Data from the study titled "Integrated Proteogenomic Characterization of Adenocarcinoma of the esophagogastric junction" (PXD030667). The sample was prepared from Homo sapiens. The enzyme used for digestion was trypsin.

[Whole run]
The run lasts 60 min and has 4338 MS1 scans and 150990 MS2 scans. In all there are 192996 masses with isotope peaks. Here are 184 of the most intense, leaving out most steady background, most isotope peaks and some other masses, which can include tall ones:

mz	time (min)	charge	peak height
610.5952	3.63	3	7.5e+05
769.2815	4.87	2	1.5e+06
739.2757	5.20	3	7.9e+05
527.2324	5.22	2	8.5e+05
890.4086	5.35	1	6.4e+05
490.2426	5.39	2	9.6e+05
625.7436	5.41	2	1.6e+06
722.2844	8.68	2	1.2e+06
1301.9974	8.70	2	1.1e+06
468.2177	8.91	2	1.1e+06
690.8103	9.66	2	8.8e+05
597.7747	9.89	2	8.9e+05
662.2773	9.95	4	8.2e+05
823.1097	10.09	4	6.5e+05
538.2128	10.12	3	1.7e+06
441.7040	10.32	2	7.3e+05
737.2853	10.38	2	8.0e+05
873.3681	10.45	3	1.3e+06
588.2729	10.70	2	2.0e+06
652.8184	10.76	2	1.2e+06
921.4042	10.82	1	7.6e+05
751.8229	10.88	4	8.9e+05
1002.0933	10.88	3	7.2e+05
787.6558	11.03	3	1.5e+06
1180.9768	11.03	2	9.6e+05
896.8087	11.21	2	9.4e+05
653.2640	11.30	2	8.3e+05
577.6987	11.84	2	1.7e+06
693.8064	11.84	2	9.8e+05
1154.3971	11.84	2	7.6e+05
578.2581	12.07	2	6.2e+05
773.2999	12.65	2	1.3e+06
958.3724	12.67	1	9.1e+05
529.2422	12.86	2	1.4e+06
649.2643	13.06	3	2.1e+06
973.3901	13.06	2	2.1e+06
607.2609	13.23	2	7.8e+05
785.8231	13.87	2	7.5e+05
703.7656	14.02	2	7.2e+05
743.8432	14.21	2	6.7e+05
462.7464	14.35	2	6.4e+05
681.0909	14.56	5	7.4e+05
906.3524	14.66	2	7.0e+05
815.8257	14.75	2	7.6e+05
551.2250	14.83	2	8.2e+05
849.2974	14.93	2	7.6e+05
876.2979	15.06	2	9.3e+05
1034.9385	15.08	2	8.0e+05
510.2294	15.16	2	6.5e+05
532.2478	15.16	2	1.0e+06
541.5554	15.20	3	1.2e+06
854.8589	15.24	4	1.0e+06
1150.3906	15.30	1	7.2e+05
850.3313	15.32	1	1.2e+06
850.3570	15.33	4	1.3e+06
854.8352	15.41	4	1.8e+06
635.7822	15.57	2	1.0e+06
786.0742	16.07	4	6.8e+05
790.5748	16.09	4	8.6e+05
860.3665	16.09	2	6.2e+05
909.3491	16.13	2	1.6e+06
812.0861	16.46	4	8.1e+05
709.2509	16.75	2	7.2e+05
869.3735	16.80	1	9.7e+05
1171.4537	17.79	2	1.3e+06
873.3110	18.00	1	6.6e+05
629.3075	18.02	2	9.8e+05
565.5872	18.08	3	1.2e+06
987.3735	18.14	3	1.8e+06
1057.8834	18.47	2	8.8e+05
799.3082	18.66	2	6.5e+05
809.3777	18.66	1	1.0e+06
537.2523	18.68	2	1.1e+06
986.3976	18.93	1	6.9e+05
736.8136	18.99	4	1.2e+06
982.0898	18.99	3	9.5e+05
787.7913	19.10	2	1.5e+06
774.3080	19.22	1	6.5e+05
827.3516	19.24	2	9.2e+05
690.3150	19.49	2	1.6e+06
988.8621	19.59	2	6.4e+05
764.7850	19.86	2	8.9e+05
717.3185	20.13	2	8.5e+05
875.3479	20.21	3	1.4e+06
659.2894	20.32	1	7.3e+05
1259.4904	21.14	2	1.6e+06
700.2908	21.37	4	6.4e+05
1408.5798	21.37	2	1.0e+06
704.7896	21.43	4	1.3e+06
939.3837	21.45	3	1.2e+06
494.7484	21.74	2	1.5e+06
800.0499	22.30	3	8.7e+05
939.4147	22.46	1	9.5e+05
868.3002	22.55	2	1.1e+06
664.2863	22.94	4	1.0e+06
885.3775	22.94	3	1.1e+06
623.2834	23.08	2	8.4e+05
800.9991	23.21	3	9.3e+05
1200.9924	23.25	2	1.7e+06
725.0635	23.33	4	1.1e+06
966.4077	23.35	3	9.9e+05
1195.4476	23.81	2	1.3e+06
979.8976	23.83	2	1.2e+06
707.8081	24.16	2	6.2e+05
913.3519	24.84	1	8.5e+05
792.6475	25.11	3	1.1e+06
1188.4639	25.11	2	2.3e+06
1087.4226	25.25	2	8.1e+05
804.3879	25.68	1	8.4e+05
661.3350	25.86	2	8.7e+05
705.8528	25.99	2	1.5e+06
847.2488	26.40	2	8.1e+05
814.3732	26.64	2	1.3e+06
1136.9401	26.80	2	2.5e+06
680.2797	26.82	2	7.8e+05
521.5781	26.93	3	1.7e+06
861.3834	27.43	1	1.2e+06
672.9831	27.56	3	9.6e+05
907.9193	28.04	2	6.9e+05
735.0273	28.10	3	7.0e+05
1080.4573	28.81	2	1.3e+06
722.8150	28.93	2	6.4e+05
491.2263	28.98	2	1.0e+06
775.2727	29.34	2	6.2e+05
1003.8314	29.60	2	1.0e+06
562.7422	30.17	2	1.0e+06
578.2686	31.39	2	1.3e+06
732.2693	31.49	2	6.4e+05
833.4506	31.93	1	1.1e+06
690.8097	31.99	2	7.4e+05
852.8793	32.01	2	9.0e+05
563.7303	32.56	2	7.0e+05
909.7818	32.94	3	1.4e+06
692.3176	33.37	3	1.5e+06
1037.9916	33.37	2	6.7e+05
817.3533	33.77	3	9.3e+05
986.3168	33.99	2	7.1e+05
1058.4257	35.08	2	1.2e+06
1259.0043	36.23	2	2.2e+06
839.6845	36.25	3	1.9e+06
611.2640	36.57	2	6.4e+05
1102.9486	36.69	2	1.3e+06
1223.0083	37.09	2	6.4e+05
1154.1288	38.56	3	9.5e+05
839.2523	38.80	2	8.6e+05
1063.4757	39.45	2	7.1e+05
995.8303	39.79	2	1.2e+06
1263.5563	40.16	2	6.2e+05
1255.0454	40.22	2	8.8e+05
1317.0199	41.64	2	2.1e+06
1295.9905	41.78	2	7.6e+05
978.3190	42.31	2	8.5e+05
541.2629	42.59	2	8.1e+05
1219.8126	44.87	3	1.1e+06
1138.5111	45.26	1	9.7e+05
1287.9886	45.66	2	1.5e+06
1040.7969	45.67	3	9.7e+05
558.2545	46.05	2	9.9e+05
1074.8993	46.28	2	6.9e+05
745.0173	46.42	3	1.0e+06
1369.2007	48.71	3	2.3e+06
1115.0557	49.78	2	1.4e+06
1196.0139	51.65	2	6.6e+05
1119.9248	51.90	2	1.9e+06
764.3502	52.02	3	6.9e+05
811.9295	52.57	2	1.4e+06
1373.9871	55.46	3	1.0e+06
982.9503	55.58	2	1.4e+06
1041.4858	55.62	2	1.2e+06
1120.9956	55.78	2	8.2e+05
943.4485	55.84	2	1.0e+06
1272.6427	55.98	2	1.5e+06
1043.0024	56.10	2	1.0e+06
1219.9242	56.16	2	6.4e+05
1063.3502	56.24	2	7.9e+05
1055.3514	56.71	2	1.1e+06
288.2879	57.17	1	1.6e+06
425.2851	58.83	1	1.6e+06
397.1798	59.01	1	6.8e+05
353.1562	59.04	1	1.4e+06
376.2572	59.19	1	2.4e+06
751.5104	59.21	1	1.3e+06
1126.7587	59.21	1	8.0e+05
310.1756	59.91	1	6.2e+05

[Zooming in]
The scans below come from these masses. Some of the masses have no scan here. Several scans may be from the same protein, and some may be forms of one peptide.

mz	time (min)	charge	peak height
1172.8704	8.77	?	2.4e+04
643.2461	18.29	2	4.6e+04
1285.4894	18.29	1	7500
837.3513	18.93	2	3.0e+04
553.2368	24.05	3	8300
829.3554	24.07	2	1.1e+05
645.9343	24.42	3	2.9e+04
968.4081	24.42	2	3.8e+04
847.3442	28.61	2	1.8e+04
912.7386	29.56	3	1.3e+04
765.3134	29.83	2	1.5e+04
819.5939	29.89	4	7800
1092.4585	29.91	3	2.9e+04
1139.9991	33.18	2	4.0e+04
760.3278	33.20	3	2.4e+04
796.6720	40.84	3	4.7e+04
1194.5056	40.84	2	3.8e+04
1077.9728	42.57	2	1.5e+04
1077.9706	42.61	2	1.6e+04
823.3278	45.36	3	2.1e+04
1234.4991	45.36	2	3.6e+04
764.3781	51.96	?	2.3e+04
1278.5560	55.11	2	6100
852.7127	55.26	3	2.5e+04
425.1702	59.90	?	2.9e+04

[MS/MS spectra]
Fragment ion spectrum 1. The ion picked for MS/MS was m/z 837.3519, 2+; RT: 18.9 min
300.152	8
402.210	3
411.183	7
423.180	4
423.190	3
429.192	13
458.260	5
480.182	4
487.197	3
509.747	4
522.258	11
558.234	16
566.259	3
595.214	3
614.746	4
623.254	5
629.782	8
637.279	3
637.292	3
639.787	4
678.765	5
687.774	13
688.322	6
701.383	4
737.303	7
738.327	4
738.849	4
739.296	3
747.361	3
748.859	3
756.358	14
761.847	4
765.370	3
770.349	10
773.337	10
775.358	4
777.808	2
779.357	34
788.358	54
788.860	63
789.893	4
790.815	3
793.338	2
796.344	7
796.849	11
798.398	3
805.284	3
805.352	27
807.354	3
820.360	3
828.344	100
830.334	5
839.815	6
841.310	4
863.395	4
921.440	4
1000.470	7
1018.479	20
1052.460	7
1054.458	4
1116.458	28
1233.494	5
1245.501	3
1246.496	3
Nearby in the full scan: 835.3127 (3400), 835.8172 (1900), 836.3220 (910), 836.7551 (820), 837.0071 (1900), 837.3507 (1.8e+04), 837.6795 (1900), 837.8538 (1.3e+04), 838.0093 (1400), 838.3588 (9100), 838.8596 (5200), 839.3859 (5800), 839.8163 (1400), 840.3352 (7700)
Annotation:
- 828.34: prec-H2O^2
- 788.86: prec-H3PO4^2+i
- 788.36: prec-H3PO4^2
- 1116.46: y9
- 805.35: prec-CH4SO^2
- 1018.48: y9-H3PO4
- 558.23: b5
- 429.19: b4
- 687.77: y11^2
- 522.26: y4
- 300.15: b3
- 411.18: b4-H2O
- 1052.46: y9-CH4SO
- 737.30: y12^2
- 688.32: y12-H3PO4^2
- 623.25: y10^2
- 678.77: y11-H2O^2
- 1233.49: b11-H2O
- 458.26: y4-CH4SO
- 509.75: y9-H3PO4^2
- 1054.46: b10-H3PO4
- 614.75: y10-NH3^2
- 921.44: y8-H3PO4
- 480.18: internal PS(ph)SK
- 701.38: y6-CH4SO
- 1246.50: y10+i
- 423.19: y3
- 747.36: y6-H2O
- 637.29: y5
- 1245.50: y10
- 637.28: b6-H2O
- 765.37: y6
Sequences that fit:
1. EAVEEPS(ph)SKDVM(ox)EK	55%
2. EAVEEPSS(ph)KDVM(ox)EK	40%
Positional isomers that this scan does not fully resolve.
From: Chromogranin-A (CHGA, P10645)

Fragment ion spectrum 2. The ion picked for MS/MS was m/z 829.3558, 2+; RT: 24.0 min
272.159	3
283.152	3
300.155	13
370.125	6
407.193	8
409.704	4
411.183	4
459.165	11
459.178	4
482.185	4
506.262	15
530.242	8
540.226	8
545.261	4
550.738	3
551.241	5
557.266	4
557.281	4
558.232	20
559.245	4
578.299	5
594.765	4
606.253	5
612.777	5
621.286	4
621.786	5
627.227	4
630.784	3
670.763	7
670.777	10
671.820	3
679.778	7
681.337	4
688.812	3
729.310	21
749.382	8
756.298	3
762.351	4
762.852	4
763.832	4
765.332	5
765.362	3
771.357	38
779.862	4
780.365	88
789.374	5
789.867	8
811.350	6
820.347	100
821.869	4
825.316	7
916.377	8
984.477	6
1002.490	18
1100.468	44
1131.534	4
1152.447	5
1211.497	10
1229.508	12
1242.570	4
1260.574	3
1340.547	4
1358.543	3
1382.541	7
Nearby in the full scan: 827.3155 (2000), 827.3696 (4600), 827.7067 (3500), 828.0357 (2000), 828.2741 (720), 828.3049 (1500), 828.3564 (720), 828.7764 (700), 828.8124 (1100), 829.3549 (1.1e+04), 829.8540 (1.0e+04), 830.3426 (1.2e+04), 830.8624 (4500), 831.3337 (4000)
Annotation:
- 820.35: prec-H2O^2
- 780.37: prec-H3PO4^2
- 1100.47: y9
- 729.31: y12^2
- 558.23: b5
- 1002.49: y9-H3PO4
- 506.26: y4
- 300.16: b3
- 1229.51: y10
- 670.78: y11-H2O^2
- 1211.50: y10-H2O
- 407.19: y3
- 540.23: b5-H2O
- 749.38: y6
- 916.38: y7
- 530.24: a5
- 1382.54: b12
- 679.78: y11^2
- 811.35: b8-H3PO4
- 606.25: y10-H2O^2
- 1152.45: b10
- 621.29: y5
- 1340.55: y11-H2O
- 1131.53: y10-H3PO4
- 409.70: y7-H3PO4^2
- 411.18: b4-H2O
- 272.16: a3
- 550.74: y9^2
- 630.78: y11-H3PO4^2
- 1358.54: y11
- 756.30: b13^2
- 1260.57: y11-H3PO4
Sequences that fit:
1. EAVEEPSS(ph)KDVMEK	95%
From: Chromogranin-A (CHGA, P10645)

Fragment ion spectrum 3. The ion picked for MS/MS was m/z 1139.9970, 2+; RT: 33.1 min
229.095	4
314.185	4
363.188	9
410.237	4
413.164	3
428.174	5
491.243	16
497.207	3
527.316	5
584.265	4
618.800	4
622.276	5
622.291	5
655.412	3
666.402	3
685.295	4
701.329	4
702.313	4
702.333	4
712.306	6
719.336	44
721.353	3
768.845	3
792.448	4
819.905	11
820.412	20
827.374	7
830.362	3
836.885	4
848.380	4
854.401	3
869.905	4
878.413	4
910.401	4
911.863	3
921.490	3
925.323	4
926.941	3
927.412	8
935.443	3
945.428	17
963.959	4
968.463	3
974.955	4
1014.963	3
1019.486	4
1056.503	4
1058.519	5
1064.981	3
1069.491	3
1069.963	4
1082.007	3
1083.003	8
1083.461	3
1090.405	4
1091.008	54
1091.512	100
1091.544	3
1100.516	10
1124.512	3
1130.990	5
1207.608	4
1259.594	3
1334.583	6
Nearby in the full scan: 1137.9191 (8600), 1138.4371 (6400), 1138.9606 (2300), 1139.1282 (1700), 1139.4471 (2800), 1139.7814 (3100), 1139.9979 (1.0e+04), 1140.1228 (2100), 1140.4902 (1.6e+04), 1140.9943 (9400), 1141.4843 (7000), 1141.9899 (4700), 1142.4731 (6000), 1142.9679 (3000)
Annotation:
- 1091.51: prec-H3PO4^2+i
- 1091.01: prec-H3PO4^2
- 719.34: y6
- 820.41: y15^2+i
- 945.43: y8
- 491.24: y4
- 819.91: y15^2
- 363.19: y3
- 927.41: y8-H2O
- 827.37: b9-H3PO4
- 1334.58: b13
- 1130.99: prec-H2O^2
- 622.29: y5
- 428.17: b5-H3PO4
- 1058.52: y9
- 702.31: y6-NH3
- 618.80: b13-H3PO4^2
- 1056.50: y20^2
- 701.33: y6-H2O
- 848.38: y7
- 1019.49: y19-NH3^2
- 925.32: b9
- 410.24: internal PQAL
- 830.36: y7-H2O
Sequences that fit:
1. S(ph)GEATDGARPQALPEPMQESK	90%
2. SGEAT(ph)DGARPQALPEPMQESK	10%
Positional isomers that this scan does not fully resolve.
From: Chromogranin-A (CHGA, P10645)

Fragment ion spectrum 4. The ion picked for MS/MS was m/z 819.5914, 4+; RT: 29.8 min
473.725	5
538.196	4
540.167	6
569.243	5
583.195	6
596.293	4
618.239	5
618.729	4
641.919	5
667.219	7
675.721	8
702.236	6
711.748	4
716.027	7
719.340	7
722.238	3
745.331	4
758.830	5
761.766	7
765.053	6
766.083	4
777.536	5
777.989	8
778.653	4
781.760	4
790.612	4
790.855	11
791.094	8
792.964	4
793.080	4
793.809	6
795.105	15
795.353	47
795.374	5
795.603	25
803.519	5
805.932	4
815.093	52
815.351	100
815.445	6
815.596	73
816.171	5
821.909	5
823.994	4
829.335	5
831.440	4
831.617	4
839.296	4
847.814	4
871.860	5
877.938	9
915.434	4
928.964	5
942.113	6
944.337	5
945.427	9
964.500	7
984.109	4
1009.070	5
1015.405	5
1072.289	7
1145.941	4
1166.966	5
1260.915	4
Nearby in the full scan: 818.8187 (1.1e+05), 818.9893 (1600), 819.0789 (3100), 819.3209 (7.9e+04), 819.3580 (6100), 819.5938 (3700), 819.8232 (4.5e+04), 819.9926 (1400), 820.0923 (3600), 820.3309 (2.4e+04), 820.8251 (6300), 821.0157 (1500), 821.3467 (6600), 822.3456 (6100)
Annotation:
- 815.35: prec-H2O^4+i
- 815.60: prec-H2O^4+2i
- 815.09: prec-H2O^4
- 795.35: prec-H3PO4^4+i
- 795.60: prec-H3PO4^4+2i
- 795.11: prec-H3PO4^4
- 945.43: y8
- 675.72: b11^2
- 719.34: y6
- 667.22: b11-NH3^2
- 761.77: b13^2
- 702.24: b12-H2O^2
- 540.17: b4
- 722.24: b6-H2O
Sequences that fit:
1. EDS(ph)KEAEKS(ph)GEATDGARPQALPEPMQESK	45%
2. EDS(ph)KEAEKSGEAT(ph)DGARPQALPEPMQESK	10%
Positional isomers that this scan does not fully resolve.
From: Chromogranin-A (CHGA, P10645), if the peptide is right

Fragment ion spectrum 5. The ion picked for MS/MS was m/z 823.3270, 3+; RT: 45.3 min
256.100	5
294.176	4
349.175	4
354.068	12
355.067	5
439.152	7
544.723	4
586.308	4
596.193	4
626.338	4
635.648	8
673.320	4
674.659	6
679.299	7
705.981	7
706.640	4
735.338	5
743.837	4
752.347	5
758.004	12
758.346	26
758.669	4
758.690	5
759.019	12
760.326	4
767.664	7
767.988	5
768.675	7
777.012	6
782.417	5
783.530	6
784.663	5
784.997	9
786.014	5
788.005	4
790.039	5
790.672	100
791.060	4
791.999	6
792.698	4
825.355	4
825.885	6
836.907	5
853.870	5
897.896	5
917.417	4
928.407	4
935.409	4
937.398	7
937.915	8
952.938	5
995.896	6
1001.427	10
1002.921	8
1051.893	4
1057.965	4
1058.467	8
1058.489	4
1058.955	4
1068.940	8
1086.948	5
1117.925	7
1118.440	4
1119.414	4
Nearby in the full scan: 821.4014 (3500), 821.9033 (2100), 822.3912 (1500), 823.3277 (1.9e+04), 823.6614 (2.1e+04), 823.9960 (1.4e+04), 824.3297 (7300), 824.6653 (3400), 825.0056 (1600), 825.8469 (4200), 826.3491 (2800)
Annotation:
- 790.67: prec-H3PO4^3
- 354.07: b3
- 1001.43: y15^2
- 1068.94: b17-H3PO4^2
- 1058.47: y16^2+i
- 1117.93: b17^2
- 679.30: y10^2
- 767.66: y18^3
- 995.90: b15^2
- 853.87: b14-H3PO4^2
- 596.19: b5
- 1051.89: b16-NH3^2
- 928.41: y14-NH3^2
- 743.84: y11^2
- 1057.97: y16^2
- 544.72: y8^2
- 349.18: y3
Sequences that fit:
1. S(ph)GELEQEEERLS(ph)KEWEDSK	99%
From: Chromogranin-A (CHGA, P10645)

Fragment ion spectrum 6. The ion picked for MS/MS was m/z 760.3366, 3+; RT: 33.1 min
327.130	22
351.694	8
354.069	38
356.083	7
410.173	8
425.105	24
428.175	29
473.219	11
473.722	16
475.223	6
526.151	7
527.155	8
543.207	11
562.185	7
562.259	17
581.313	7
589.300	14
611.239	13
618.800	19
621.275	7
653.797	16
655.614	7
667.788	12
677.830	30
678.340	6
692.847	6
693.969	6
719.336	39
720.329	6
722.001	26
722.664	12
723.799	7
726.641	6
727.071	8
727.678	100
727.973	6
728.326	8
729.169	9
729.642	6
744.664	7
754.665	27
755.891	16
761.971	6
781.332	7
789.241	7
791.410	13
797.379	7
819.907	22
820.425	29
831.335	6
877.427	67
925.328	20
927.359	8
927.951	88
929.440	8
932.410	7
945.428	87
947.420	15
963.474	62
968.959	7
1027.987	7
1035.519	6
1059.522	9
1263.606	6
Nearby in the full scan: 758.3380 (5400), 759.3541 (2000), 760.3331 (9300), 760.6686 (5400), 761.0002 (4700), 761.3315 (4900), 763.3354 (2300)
Same neutral mass as scan 3, at another charge and at about the same time. The peaks in common include scan 3's b9, y6, y8 and y15^2.
Annotation:
- 727.68: prec-H3PO4^3
- 927.95: y17^2
- 945.43: y8
- 877.43: y16^2
- 963.47: y18^2
- 719.34: y6
- 354.07: b3
- 677.83: y12^2
- 428.18: b5-H3PO4
- 754.67: prec-NH3^3
- 425.11: b4
- 819.91: y15^2
- 327.13: b4-H3PO4
- 925.33: b9
- 618.80: b13-H3PO4^2
- 562.26: b12-H3PO4^2
- 755.89: y13^2
- 791.41: y14^2
- 611.24: b12^2
- 667.79: b13^2
- 473.22: y8^2
- 543.21: b6-H3PO4
- 526.15: b5
- 1027.99: y19^2
Sequences that fit:
1. S(ph)GEATDGARPQALPEPMQESK	99%
From: Chromogranin-A (CHGA, P10645)

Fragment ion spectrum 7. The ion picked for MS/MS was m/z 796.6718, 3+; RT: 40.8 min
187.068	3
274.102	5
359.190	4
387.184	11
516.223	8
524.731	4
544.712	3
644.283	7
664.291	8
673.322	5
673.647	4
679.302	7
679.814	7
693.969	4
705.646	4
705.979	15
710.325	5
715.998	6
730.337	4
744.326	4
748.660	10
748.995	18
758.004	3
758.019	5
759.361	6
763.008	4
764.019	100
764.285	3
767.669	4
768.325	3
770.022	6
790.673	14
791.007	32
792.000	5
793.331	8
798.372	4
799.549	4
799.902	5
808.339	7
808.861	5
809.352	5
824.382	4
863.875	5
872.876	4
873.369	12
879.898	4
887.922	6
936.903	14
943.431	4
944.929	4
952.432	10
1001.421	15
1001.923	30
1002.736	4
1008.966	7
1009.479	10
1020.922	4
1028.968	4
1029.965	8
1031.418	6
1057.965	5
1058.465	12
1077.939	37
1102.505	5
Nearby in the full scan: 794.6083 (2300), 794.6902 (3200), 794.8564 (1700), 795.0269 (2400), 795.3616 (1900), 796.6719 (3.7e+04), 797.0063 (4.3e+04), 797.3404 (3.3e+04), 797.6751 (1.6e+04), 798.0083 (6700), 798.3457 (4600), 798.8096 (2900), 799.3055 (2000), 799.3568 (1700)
Compared with scan 5, this peptide measures about 79.97 Da lighter. Recurring here: scan 5's y8^2, y10^2, y15^2, y16^2 and y18^3. Moved by the same mass, divided by the ion's charge: scan 5's b3 to 274.10, b5 to 516.22, b17^2 to 1077.94.
Annotation:
- 764.02: prec-H3PO4^3
- 1077.94: b17^2
- 791.01: prec-NH3^3
- 1001.92: y15^2+i
- 749.00: y17^3+i
- 1001.42: y15^2
- 936.90: y14^2
- 790.67: prec-H2O^3
- 387.18: b4
- 748.66: y17^3
- 952.43: y15-H3PO4^2
- 664.29: y5
- 516.22: b5
- 793.33: y6
- 679.30: y10^2
- 1008.97: y16-H3PO4^2
- 808.34: y12^2
- 644.28: b6
- 759.36: y12-H3PO4^2
- 1031.42: b9
- 887.92: y14-H3PO4^2
- 274.10: b3
- 863.88: y13-H2O^2
- 1057.97: y16^2
- 872.88: y13^2
- 767.67: y18^3
- 359.19: a4
- 705.65: y16^3
- 1028.97: b17-H3PO4^2
- 544.71: y8^2
- 187.07: internal GE
Sequences that fit:
1. SGELEQEEERLS(ph)KEWEDSK	99%
From: Chromogranin-A (CHGA, P10645)

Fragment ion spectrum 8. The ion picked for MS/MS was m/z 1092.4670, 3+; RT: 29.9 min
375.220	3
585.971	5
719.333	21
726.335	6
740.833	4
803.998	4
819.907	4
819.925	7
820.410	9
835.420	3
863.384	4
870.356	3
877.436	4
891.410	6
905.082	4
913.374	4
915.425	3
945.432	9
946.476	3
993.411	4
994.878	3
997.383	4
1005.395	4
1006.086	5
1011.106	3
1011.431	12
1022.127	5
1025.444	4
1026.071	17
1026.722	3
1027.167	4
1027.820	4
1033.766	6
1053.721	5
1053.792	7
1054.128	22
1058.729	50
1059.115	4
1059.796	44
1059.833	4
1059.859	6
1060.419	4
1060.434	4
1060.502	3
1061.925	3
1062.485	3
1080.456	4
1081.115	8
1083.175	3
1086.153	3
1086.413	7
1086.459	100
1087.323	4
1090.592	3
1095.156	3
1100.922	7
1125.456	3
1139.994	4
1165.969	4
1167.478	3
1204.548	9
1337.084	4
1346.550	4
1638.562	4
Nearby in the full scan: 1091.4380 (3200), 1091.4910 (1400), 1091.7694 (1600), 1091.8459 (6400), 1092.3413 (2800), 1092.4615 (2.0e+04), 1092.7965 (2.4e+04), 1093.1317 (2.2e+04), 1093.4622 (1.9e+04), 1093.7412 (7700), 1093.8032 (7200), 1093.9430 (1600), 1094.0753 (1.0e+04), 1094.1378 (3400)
Annotation:
- 1086.46: prec-H2O^3
- 1059.80: prec-H3PO4^3
- 719.33: y6
- 945.43: y8
- 1100.92: b20-NH3^2
- 819.93: y15^2
- 1060.43: b20-H3PO4^2
- 1165.97: b21^2
- 877.44: y16^2
- 1139.99: y21^2
- 997.38: b8
- 1011.11: y27^3
Sequences that fit:
1. EDS(ph)KEAEKS(ph)GEATDGARPQALPEPMQESK	35%
2. EDS(ph)KEAEKSGEAT(ph)DGARPQALPEPMQESK	20%
Positional isomers that this scan does not fully resolve.
From: Chromogranin-A (CHGA, P10645), if the peptide is right

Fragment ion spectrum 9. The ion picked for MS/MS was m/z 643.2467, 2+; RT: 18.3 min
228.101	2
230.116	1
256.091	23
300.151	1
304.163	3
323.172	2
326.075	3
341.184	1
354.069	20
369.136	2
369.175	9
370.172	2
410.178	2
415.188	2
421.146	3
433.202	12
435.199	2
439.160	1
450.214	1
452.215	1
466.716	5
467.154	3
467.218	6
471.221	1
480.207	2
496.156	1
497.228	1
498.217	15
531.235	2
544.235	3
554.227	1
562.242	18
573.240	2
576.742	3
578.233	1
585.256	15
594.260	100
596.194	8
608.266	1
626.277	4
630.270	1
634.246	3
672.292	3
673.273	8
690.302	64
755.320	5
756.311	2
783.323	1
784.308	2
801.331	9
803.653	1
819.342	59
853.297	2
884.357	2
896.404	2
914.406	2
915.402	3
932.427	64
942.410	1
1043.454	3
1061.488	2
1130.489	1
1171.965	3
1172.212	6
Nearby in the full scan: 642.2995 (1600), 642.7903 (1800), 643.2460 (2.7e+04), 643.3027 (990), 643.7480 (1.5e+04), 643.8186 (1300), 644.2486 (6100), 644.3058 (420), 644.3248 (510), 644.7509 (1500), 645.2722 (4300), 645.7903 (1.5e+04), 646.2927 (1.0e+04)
Against scan 5, the neutral mass is about 1182.48 Da lighter. Shared peaks include scan 5's b3 and b5. Moved by the same mass, divided by the ion's charge: scan 5's y15^2 to 410.18 (y6^2 here), y16^2 to 466.72 (y7^2 here).
Annotation:
- 594.26: prec-H3PO4^2
- 690.30: y5
- 932.43: y7
- 819.34: y6
- 256.09: b3-H3PO4
- 354.07: b3
- 562.24: y4
- 498.22: b5-H3PO4
- 433.20: y3
- 801.33: y6-H2O
- 369.18: b4-H3PO4
- 673.27: y5-NH3
- 596.19: b5
- 467.22: y7^2+i
- 466.72: y7^2
- 755.32: b7-H3PO4
- 626.28: b6-H3PO4
- 467.15: b4
- 915.40: y7-NH3
- 544.24: y4-H2O
- 326.08: a3
- 672.29: y5-H2O
- 1043.45: y8-H2O
- 304.16: y2
- 634.25: prec-H2O^2
- 531.24: y8^2
- 914.41: y7-H2O
- 884.36: b8-H3PO4
- 853.30: b7
- 415.19: y3-H2O
- 410.18: y6^2
- 1061.49: y8
- 439.16: a4
Sequences that fit:
1. S(ph)GELEQEEER	99%
From: Chromogranin-A (CHGA, P10645)

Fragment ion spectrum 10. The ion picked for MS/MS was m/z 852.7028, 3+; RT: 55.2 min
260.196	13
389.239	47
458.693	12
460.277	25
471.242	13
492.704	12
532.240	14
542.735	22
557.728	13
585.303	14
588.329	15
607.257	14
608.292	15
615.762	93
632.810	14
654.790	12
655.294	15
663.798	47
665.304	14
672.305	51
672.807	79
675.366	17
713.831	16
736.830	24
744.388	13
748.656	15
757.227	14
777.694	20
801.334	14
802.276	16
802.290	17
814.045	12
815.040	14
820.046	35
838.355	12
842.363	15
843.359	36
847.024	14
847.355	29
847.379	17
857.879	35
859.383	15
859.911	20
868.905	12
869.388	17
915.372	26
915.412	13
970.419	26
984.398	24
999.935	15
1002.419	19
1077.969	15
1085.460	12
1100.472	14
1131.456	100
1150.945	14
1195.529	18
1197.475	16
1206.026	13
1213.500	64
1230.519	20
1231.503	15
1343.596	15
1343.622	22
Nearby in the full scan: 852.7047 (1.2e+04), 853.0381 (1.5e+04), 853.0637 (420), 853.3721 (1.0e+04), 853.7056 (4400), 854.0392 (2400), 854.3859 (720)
Annotation:
- 1131.46: b10
- 615.76: b11^2
- 672.81: b12^2+i
- 1213.50: y10
- 672.31: b12^2
- 389.24: y3
- 663.80: y11^2
- 820.05: prec-H3PO4^3
- 857.88: b15^2
- 847.36: prec-NH3^3+i
- 915.37: b8
- 970.42: y8
- 460.28: y4
- 736.83: b13^2
- 984.40: b9-H2O
- 542.74: y9^2
- 1343.62: b12
- 1230.52: b11
- 1002.42: b9
- 675.37: y6
- 869.39: y15-NH3^2
- 802.29: b7
- 842.36: y7
- 588.33: y5
- 999.94: y17^2
- 655.29: y11-NH3^2
- 607.26: y10^2
- 847.02: prec-NH3^3
- 744.39: y7-H3PO4
- 260.20: y2
- 471.24: internal EVLE
- 654.79: y11-H2O^2
- 868.91: y15-H2O^2
- 492.70: b9-H2O^2
Sequences that fit:
1. HSGFEDELSEVLENQS(ph)SQAELK	95%
From: Chromogranin-A (CHGA, P10645)

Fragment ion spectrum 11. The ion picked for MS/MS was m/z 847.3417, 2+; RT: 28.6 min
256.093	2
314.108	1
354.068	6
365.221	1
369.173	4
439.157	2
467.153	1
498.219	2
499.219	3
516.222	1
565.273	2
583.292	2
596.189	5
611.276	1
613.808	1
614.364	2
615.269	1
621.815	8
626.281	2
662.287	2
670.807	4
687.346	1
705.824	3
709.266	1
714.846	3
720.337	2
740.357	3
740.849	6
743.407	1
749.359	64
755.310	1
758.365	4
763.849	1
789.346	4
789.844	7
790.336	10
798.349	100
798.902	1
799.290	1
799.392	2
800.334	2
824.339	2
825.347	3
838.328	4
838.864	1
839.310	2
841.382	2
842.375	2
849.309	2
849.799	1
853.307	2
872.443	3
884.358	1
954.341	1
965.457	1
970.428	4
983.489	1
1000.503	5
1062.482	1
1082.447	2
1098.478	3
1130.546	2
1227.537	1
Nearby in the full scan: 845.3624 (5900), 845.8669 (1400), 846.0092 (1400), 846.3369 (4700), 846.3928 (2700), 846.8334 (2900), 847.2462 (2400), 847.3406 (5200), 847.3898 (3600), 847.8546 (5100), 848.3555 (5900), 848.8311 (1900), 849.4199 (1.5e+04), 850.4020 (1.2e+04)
Against scan 9, the neutral mass is about 408.19 Da heavier. The peaks in common include that scan's b3, b4, b5 and b7. Shifted by that mass, divided by the ion's charge: scan 9's y3 to 841.38 (y6 here), y4 to 970.43 (y7 here), y5 to 1098.48 (y8 here), y6 to 1227.54 (y9 here), y7^2 to 670.81 (y10^2 here).
Annotation:
- 798.35: prec-H3PO4^2
- 621.82: y10-H3PO4^2
- 354.07: b3
- 596.19: b5
- 1000.50: y8-H3PO4
- 838.33: prec-H2O^2
- 369.17: b4-H3PO4
- 670.81: y10^2
- 970.43: y7
- 1098.48: y8
- 714.85: y12-H3PO4^2
- 872.44: y7-H3PO4
- 565.27: y9-H3PO4^2
- 626.28: b6-H3PO4
- 256.09: b3-H3PO4
- 824.34: y6-NH3
- 614.36: y5-H3PO4
- 439.16: a4
- 498.22: b5-H3PO4
- 853.31: b7
- 841.38: y6
- 662.29: y10-NH3^2
- 583.29: y4
- 1227.54: y9
- 755.31: b7-H3PO4
- 743.41: y6-H3PO4
- 467.15: b4
- 763.85: y12^2
- 884.36: b8-H3PO4
- 314.11: y2
Sequences that fit:
1. S(ph)GELEQEEERLS(ph)K	99%
From: Chromogranin-A (CHGA, P10645)

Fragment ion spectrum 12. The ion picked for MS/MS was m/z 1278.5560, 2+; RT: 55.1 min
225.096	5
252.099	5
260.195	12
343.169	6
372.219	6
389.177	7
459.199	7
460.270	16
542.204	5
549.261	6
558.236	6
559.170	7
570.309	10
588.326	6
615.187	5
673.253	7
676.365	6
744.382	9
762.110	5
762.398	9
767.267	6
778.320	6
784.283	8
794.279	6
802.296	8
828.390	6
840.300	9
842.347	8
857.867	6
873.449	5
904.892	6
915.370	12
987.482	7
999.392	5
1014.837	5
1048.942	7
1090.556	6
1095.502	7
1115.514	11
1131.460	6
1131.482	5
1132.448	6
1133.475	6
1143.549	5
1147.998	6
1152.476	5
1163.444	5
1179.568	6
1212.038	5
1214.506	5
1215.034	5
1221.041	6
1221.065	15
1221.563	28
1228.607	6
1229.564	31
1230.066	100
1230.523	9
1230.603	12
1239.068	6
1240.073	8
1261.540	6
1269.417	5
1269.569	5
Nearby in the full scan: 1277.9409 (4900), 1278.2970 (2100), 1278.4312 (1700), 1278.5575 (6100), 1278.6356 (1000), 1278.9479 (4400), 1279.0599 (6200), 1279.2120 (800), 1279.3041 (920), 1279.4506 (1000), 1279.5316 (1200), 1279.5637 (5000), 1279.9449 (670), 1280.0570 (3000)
Same neutral mass as scan 10, in a different charge state and at about the same time. A modification may sit on another residue here, which would move the fragments between the two sites. Recurring here: scan 10's b8, b10, b11, b15^2, y2, y4, y5 and y7.
Annotation:
- 1229.56: prec-H3PO4^2
- 460.27: y4
- 915.37: b8
- 260.20: y2
- 1115.51: y10-H3PO4
- 570.31: y5-H2O
- 1230.52: b11
- 744.38: y7-H3PO4
- 842.35: y7
- 802.30: b7
- 784.28: b7-H2O
- 1048.94: b18^2
- 673.25: b6
- 1228.61: y11-H3PO4
- 1131.46: b10
- 588.33: y5
- 857.87: b15^2
- 372.22: y3-NH3
- 558.24: b5
- 1269.57: prec-H2O^2
- 225.10: b2
Sequences that fit:
1. HSGFEDELSEVLENQSS(ph)QAELK	55%
2. HSGFEDELSEVLENQS(ph)SQAELK	45%
Positional isomers that this scan does not fully resolve.
From: Chromogranin-A (CHGA, P10645)

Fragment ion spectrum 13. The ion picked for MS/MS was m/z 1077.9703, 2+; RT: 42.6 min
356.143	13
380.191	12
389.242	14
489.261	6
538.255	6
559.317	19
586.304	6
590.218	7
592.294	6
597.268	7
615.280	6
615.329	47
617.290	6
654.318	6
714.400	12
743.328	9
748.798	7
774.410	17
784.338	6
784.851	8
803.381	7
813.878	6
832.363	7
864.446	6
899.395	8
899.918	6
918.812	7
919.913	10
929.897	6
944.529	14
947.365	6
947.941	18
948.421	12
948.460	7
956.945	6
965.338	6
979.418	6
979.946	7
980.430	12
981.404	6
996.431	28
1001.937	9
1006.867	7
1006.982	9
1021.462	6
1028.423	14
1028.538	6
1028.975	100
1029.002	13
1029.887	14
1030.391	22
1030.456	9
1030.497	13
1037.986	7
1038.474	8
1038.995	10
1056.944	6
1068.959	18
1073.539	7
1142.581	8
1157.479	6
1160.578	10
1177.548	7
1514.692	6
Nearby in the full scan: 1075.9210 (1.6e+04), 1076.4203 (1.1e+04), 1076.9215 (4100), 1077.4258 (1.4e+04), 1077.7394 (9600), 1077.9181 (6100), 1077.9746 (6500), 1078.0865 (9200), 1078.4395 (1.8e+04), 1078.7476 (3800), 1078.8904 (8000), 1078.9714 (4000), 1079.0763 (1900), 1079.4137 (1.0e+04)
Annotation:
- 1028.98: prec-H3PO4^2
- 996.43: y19^2
- 559.32: y5
- 1068.96: prec-H2O^2
- 774.41: y7
- 944.53: y9
- 380.19: internal PGPQ
- 743.33: b7
- 1142.58: y11-H3PO4
- 1073.54: y10
- 597.27: b6-NH3
- 1514.69: y15-H3PO4
Sequences that fit:
1. YPGPQAEGDS(ph)EGLSQGLVDR	90%
From: Chromogranin-A (CHGA, P10645)

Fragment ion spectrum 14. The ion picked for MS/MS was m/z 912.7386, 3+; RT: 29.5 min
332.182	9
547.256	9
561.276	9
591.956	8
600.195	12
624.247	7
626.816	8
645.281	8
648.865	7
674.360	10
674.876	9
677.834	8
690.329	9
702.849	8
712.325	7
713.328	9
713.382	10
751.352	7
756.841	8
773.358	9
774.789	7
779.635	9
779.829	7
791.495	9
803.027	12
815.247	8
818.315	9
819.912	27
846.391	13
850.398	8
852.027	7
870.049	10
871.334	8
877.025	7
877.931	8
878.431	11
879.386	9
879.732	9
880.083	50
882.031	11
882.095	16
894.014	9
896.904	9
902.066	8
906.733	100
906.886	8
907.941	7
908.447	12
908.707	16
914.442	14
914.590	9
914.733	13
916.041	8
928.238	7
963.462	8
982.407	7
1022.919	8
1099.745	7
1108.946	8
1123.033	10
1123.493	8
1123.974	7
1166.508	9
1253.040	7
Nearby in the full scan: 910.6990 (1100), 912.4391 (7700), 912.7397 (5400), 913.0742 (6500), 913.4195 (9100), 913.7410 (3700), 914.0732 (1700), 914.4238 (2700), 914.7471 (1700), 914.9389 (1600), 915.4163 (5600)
Compared with scan 6, this peptide measures about 457.21 Da heavier. The peaks in common include that scan's y12^2, y15^2 and y18^2.
Annotation:
- 906.73: prec-H2O^3
- 880.08: prec-H3PO4^3
- 819.91: y15^2
- 963.46: y18^2
- 677.83: y12^2
- 1123.49: b21^2
Sequences that fit:
1. EAEKS(ph)GEATDGARPQALPEPMQESK	55%
From: Chromogranin-A (CHGA, P10645), if the peptide is right

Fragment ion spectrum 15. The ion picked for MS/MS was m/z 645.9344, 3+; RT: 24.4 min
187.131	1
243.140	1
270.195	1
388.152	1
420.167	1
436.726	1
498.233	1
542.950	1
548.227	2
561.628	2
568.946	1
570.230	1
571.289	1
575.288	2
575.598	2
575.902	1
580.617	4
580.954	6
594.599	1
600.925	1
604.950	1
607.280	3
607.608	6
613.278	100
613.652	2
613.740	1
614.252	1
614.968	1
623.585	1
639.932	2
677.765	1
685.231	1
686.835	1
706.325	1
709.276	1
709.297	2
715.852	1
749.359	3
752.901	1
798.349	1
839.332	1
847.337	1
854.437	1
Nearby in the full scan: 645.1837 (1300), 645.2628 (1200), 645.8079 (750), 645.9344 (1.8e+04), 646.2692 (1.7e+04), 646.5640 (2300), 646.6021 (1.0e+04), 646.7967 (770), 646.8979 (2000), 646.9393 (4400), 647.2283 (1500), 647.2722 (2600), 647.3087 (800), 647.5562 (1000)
Annotation:
- 613.28: prec-H3PO4^3
- 639.93: prec-H2O^3
- 709.30: b7
- 548.23: b10^2
- 847.34: y13^2
- 498.23: b6-H3PO4
- 798.35: y13-H3PO4^2
- 706.33: b13-H3PO4^2
- 270.20: internal RL
- 436.73: y7-H3PO4^2
Sequences that fit:
1. GGKS(ph)GELEQEEERLS(ph)K	90%
From: Chromogranin-A (CHGA, P10645)

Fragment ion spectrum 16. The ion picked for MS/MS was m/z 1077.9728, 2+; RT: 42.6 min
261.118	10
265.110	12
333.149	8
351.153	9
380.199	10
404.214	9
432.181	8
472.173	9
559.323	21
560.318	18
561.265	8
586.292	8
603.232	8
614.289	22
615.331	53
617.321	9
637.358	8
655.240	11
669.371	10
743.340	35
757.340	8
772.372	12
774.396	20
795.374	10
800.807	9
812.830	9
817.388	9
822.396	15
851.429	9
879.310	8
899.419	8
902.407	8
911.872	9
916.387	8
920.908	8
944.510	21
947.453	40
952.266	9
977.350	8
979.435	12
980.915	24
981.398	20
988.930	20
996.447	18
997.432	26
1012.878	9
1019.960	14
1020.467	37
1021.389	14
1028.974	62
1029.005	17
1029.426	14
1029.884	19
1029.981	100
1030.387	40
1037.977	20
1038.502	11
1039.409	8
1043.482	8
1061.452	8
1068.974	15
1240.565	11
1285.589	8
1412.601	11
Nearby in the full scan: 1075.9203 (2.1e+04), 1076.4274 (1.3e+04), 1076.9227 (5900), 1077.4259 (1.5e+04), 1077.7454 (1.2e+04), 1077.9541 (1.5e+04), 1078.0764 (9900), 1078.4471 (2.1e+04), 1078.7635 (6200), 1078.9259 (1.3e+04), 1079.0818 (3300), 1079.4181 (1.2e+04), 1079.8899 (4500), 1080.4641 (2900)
Same precursor as scan 13 and at about the same time. The peaks in common include scan 13's b7, y5, y7, y9 and y19^2.
Annotation:
- 1028.97: prec-H3PO4^2
- 947.45: y19-H3PO4^2
- 743.34: b7
- 614.29: b6
- 944.51: y9
- 559.32: y5
- 774.40: y7
- 996.45: y19^2
- 1068.97: prec-H2O^2
- 1240.57: y11
- 1412.60: y13
- 261.12: b2
- 669.37: y6-H2O
- 586.29: a6
Sequences that fit:
1. YPGPQAEGDS(ph)EGLSQGLVDR	90%
From: Chromogranin-A (CHGA, P10645)

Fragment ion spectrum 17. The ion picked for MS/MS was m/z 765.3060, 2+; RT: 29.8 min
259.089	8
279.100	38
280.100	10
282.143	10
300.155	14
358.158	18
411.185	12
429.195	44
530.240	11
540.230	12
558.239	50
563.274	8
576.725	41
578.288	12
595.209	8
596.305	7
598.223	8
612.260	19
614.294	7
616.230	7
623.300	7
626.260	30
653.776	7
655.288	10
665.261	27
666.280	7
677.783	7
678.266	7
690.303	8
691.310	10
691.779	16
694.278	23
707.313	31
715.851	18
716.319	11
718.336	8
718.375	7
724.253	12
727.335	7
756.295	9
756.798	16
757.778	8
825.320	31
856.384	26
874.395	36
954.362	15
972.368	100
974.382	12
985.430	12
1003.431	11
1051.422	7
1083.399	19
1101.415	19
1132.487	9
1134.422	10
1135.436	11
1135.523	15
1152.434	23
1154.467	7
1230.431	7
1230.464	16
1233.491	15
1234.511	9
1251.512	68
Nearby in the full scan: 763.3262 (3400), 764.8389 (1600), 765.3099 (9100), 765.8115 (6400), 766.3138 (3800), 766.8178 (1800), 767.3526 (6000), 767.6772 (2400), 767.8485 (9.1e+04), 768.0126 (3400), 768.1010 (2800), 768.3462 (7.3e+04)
Compared with scan 2, the neutral mass is about 128.10 Da lighter. Shared peaks include scan 2's b3, b5 and b10. Shifted by that mass, divided by the ion's charge: that scan's y3 to 279.10 (y2 here), y9 to 972.37 (y8 here), y10 to 1101.42 (y9 here), y11 to 1230.46 (y10 here), y12^2 to 665.26 (y11^2 here).
Annotation:
- 972.37: y8
- 1251.51: b11
- 558.24: b5
- 429.20: b4
- 576.73: b10^2
- 279.10: y2
- 874.40: y8-H3PO4
- 626.26: b11^2
- 665.26: y11^2
- 1152.43: b10
- 694.28: internal PSS(ph)KDV
- 1083.40: y9-H2O
- 1101.42: y9
- 358.16: internal VEE
- 1230.46: y10
- 756.80: prec-NH3^2
- 691.78: b12^2
- 1233.49: b11-H2O
- 954.36: y8-H2O
- 300.16: b3
- 540.23: b5-H2O
- 411.19: b4-H2O
- 716.32: prec-H3PO4^2
- 530.24: a5
- 1003.43: y9-H3PO4
- 655.29: b6
- 282.14: b3-H2O
- 1134.42: b10-H2O
- 1132.49: y10-H3PO4
- 756.30: prec-H2O^2
- 595.21: internal PSS(ph)KD
- 690.30: y6-H3PO4
Sequences that fit:
1. EAVEEPSS(ph)KDVME	85%
2. EAVEEPS(ph)SKDVME	10%
Positional isomers that this scan does not fully resolve.
From: Chromogranin-A (CHGA, P10645)

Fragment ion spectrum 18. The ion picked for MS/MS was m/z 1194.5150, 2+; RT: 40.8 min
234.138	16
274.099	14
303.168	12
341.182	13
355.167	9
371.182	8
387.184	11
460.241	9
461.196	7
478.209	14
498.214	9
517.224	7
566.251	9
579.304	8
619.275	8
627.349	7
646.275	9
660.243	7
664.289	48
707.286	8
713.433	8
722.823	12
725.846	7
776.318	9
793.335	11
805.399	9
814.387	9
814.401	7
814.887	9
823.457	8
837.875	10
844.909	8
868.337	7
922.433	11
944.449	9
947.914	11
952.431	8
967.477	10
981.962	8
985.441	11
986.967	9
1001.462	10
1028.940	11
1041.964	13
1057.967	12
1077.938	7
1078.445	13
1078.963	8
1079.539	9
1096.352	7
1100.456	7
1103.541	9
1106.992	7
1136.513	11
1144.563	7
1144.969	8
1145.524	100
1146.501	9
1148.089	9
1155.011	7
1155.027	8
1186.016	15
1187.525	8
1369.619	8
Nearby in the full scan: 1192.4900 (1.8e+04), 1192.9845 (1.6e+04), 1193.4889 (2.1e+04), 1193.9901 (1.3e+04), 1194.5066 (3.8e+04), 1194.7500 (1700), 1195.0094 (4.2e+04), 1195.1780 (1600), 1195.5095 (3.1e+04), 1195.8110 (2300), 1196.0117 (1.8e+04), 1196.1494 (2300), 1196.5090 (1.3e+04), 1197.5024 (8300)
The same neutral mass as scan 7, in a different charge state and at about the same time. The peaks in common include scan 7's b3, b4, b17^2, y5, y6 and y16^2.
Annotation:
- 1145.52: prec-H3PO4^2
- 664.29: y5
- 1186.02: prec-NH3^2
- 274.10: b3
- 478.21: y4
- 1078.45: b17^2+i
- 1057.97: y16^2
- 387.18: b4
- 793.34: y6
- 1028.94: b17-H3PO4^2
- 776.32: y6-NH3
- 498.21: b5-H2O
- 646.28: y5-H2O
- 1103.54: y9-H3PO4
- 1369.62: b12-H3PO4
- 1187.53: b10
- 952.43: y15-H3PO4^2
- 461.20: y4-NH3
- 1077.94: b17^2
Sequences that fit:
1. SGELEQEEERLS(ph)KEWEDSK	90%
From: Chromogranin-A (CHGA, P10645)

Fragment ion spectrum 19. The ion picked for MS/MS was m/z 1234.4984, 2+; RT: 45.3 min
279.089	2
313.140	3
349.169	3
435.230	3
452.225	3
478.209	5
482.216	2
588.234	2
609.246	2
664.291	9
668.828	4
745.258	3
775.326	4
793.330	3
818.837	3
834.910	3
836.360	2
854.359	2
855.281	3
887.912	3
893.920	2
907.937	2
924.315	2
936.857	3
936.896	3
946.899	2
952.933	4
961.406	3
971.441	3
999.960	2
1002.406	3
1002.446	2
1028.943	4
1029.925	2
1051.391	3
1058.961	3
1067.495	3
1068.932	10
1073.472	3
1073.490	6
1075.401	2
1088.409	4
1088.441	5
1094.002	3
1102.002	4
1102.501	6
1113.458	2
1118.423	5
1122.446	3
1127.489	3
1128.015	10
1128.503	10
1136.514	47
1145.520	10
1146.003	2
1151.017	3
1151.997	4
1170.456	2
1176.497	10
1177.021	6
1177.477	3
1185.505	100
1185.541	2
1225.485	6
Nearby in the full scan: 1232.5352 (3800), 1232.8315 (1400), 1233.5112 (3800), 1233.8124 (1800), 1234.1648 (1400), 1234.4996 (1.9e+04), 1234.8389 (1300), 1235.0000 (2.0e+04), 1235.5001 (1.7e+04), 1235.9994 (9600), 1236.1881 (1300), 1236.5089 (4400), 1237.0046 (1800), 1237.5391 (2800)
Compared with scan 18, the neutral mass is about 79.97 Da heavier. Shared peaks include scan 18's y4, y5 and y6.
Annotation:
- 1185.51: prec-H3PO4^2
- 1068.93: b17-H3PO4^2
- 664.29: y5
- 1225.49: prec-H2O^2
- 1102.50: y18-H3PO4^2+i
- 1073.49: y17-H3PO4^2
- 478.21: y4
- 775.33: y6-H2O
- 1088.41: y8
- 1102.00: y18-H3PO4^2
- 349.17: y3
- 1051.39: b16-H2O^2
- 793.33: y6
- 887.91: y14-H3PO4^2
- 936.90: y14^2
- 946.90: b15-H3PO4^2
- 1113.46: y17-H2O^2
Sequences that fit:
1. S(ph)GELEQEEERLS(ph)KEWEDSK	99%
From: Chromogranin-A (CHGA, P10645)

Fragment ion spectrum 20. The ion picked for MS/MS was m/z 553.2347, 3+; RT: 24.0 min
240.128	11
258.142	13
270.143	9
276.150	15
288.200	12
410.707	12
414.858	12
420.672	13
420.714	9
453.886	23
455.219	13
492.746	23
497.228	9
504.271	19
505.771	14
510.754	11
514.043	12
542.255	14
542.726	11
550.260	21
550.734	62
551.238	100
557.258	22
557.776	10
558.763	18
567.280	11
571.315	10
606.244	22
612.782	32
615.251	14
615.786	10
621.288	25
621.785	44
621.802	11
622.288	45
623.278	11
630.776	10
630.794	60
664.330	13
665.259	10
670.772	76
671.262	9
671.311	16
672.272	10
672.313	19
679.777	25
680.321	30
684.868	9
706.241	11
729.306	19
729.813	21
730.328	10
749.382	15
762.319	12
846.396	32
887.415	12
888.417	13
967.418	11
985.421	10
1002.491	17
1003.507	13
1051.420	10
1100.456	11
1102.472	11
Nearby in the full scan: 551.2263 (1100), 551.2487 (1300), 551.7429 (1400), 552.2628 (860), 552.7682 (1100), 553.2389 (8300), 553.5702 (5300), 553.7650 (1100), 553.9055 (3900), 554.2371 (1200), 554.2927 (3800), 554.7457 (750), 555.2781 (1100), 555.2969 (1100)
The same neutral mass as scan 2, at another charge and at about the same time. A modification may sit on another residue here, which would move the fragments between the two sites. The peaks in common include that scan's y5, y6, y9, y9^2, y11^2 and y12^2.
Annotation:
- 670.77: y11-H2O^2
- 550.73: y9^2
- 630.79: y11-H3PO4^2
- 680.32: y12-H3PO4^2
- 621.29: y5
- 679.78: y11^2
- 606.24: y10-H2O^2
- 729.81: y12^2+i
- 729.31: y12^2
- 1002.49: y9-H3PO4
- 276.15: y2
- 749.38: y6
- 615.25: y10^2
- 258.14: y2-H2O
- 1100.46: y9
- 985.42: y8-H2O
- 671.26: y11-NH3^2
Sequences that fit:
1. EAVEEPS(ph)SKDVMEK	50%
2. EAVEEPSS(ph)KDVMEK	50%
Positional isomers that this scan does not fully resolve.
From: Chromogranin-A (CHGA, P10645)

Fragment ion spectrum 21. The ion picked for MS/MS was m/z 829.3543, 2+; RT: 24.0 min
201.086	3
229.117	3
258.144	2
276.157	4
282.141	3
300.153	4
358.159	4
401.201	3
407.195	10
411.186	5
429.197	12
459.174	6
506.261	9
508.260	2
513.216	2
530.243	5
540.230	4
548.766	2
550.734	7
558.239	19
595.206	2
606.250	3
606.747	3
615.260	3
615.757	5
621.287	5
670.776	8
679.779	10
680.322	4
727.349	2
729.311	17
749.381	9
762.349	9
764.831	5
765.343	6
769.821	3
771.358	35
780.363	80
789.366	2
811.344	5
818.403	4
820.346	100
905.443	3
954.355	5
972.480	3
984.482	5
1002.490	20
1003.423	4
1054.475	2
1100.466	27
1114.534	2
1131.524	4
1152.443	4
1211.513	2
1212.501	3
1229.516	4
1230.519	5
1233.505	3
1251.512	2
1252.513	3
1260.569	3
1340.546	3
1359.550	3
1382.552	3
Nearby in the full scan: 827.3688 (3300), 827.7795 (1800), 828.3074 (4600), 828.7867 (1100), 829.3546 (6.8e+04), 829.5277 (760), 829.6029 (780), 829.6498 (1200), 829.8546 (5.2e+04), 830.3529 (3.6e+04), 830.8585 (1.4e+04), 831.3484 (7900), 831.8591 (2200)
The same precursor as scan 2 and at about the same time. The peaks in common include that scan's y4, y5, y6, y9, y9^2, y10, y11^2 and y12^2.
Annotation:
- 820.35: prec-H2O^2
- 780.36: prec-H3PO4^2
- 1100.47: y9
- 1002.49: y9-H3PO4
- 558.24: b5
- 729.31: y12^2
- 429.20: b4
- 407.20: y3
- 679.78: y11^2
- 749.38: y6
- 506.26: y4
- 670.78: y11-H2O^2
- 550.73: y9^2
- 621.29: y5
- 411.19: b4-H2O
- 615.76: y10^2+i
- 530.24: a5
- 764.83: y13^2
- 811.34: b8-H3PO4
- 1230.52: y10+i
- 1152.44: b10
- 300.15: b3
- 540.23: b5-H2O
- 1131.52: y10-H3PO4
- 680.32: y12-H3PO4^2
- 818.40: y7-H3PO4
- 1229.52: y10
- 276.16: y2
- 358.16: internal VEE
- 1003.42: y8
- 615.26: y10^2
- 1260.57: y11-H3PO4
- 282.14: b3-H2O
- 1252.51: b11+i
- 606.75: y10-NH3^2
- 401.20: a4
- 201.09: b2
- 1382.55: b12
- 1340.55: y11-H2O
- 229.12: internal VE
- 905.44: y8-H3PO4
- 606.25: y10-H2O^2
- 1233.51: b11-H2O
- 1251.51: b11
- 1054.48: b10-H3PO4
- 1211.51: y10-H2O
- 258.14: y2-H2O
Sequences that fit:
1. EAVEEPSS(ph)KDVMEK	75%
2. EAVEEPS(ph)SKDVMEK	20%
Positional isomers that this scan does not fully resolve.
From: Chromogranin-A (CHGA, P10645)

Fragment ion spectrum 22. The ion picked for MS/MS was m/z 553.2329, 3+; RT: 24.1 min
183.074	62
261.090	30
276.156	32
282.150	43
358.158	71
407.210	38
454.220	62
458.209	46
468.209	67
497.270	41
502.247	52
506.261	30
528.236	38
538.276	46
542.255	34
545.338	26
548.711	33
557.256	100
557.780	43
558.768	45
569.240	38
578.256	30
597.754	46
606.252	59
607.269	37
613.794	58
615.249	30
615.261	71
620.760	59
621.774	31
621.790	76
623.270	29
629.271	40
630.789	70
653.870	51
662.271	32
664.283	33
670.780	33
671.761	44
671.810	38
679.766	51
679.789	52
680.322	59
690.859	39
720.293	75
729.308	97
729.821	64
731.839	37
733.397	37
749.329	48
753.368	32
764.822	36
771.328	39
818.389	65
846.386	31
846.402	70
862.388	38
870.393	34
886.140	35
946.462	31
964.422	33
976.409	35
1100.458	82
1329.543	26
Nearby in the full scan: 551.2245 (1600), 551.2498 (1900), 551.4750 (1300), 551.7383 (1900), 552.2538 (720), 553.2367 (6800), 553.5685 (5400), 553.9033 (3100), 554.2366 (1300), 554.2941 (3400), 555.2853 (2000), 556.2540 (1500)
Same neutral mass as scan 2, at another charge and at about the same time. Shared peaks include that scan's y4, y9, y11^2 and y12^2.
Annotation:
- 729.31: y12^2
- 1100.46: y9
- 720.29: y12-H2O^2
- 615.26: y10^2
- 358.16: internal VEE
- 630.79: y11-H3PO4^2
- 818.39: y7-H3PO4
- 183.07: b2-H2O
- 606.25: y10-H2O^2
- 680.32: y12-H3PO4^2
- 679.79: y11^2
- 282.15: b3-H2O
- 764.82: y13^2
- 670.78: y11-H2O^2
- 276.16: y2
- 506.26: y4
Sequences that fit:
1. EAVEEPSS(ph)KDVMEK	75%
2. EAVEEPS(ph)SKDVMEK	25%
Positional isomers that this scan does not fully resolve.
From: Chromogranin-A (CHGA, P10645)

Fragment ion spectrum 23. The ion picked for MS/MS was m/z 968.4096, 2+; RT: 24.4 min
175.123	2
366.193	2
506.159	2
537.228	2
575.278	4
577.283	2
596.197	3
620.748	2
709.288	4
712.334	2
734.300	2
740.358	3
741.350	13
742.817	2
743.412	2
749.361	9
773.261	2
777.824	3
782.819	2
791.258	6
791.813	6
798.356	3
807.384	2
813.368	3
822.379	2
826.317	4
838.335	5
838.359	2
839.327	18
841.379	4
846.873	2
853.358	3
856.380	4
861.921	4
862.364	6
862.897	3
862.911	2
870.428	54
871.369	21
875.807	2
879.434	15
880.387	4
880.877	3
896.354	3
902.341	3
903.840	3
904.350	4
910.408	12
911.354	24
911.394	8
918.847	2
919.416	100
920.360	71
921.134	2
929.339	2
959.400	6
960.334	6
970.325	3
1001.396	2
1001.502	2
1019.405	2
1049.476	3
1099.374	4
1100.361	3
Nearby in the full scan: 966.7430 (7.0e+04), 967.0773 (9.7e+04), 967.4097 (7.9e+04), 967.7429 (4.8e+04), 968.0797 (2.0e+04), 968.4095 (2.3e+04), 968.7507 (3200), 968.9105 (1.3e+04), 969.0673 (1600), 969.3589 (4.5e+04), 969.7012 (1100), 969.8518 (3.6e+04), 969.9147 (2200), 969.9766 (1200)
Relative to scan 11, the neutral mass is about 242.14 Da heavier. Recurring here: scan 11's y6. Moved by the same mass: that scan's b3 to 596.20 (b6 here), b4 to 709.29 (b7 here), b5 to 838.34 (b8 here).
Annotation:
- 919.42: prec-H3PO4^2
- 911.39: y14^2
- 959.40: prec-H2O^2
- 838.34: b8
- 709.29: b7
- 841.38: y6
- 596.20: b6
- 798.36: y13-H3PO4^2
- 740.36: b8-H3PO4
- 712.33: y5
- 743.41: y6-H3PO4
Sequences that fit:
1. GGKS(ph)GELEQEEERLS(ph)K	90%
From: Chromogranin-A (CHGA, P10645)

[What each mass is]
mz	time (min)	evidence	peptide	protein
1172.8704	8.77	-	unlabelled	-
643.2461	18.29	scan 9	S(ph)GELEQEEER	CHGA
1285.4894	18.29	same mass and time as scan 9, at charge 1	S(ph)GELEQEEER	CHGA
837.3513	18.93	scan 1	EAVEEPS(ph)SKDVM(ox)EK (site uncertain)	CHGA
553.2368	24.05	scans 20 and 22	EAVEEPSS(ph)KDVMEK (site uncertain)	CHGA
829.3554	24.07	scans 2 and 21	EAVEEPSS(ph)KDVMEK	CHGA
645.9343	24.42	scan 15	GGKS(ph)GELEQEEERLS(ph)K	CHGA
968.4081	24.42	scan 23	GGKS(ph)GELEQEEERLS(ph)K	CHGA
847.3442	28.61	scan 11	S(ph)GELEQEEERLS(ph)K	CHGA
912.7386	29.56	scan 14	EAEKS(ph)GEATDGARPQALPEPMQESK (uncertain)	CHGA, if the peptide is right
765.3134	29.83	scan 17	EAVEEPSS(ph)KDVME (site uncertain)	CHGA
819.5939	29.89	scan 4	EDS(ph)KEAEKS(ph)GEATDGARPQALPEPMQESK (only a guess)	CHGA, if the peptide is right
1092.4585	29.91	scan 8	EDS(ph)KEAEKS(ph)GEATDGARPQALPEPMQESK (only a guess)	CHGA, if the peptide is right
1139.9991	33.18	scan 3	S(ph)GEATDGARPQALPEPMQESK (site uncertain)	CHGA
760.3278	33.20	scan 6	S(ph)GEATDGARPQALPEPMQESK	CHGA
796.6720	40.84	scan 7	SGELEQEEERLS(ph)KEWEDSK	CHGA
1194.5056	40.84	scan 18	SGELEQEEERLS(ph)KEWEDSK	CHGA
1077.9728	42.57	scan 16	YPGPQAEGDS(ph)EGLSQGLVDR	CHGA
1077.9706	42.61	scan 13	YPGPQAEGDS(ph)EGLSQGLVDR	CHGA
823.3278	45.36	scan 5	S(ph)GELEQEEERLS(ph)KEWEDSK	CHGA
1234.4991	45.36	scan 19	S(ph)GELEQEEERLS(ph)KEWEDSK	CHGA
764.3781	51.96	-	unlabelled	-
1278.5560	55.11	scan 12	HSGFEDELSEVLENQSS(ph)QAELK (site uncertain)	CHGA
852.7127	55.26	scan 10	HSGFEDELSEVLENQS(ph)SQAELK	CHGA
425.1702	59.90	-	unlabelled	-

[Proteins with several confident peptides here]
- Scans 1, 2, 3, 5, 6, 7, 9, 10, 11, 12, 13, 15, 16, 17, 18, 19, 20, 21, 22 and 23: 9 peptides of Chromogranin-A (CHGA, P10645). These scans cover residues 97-132, 142-162, 194-213 and 319-340 of its 457 residues. Scans 4, 8 and 14 may belong here too.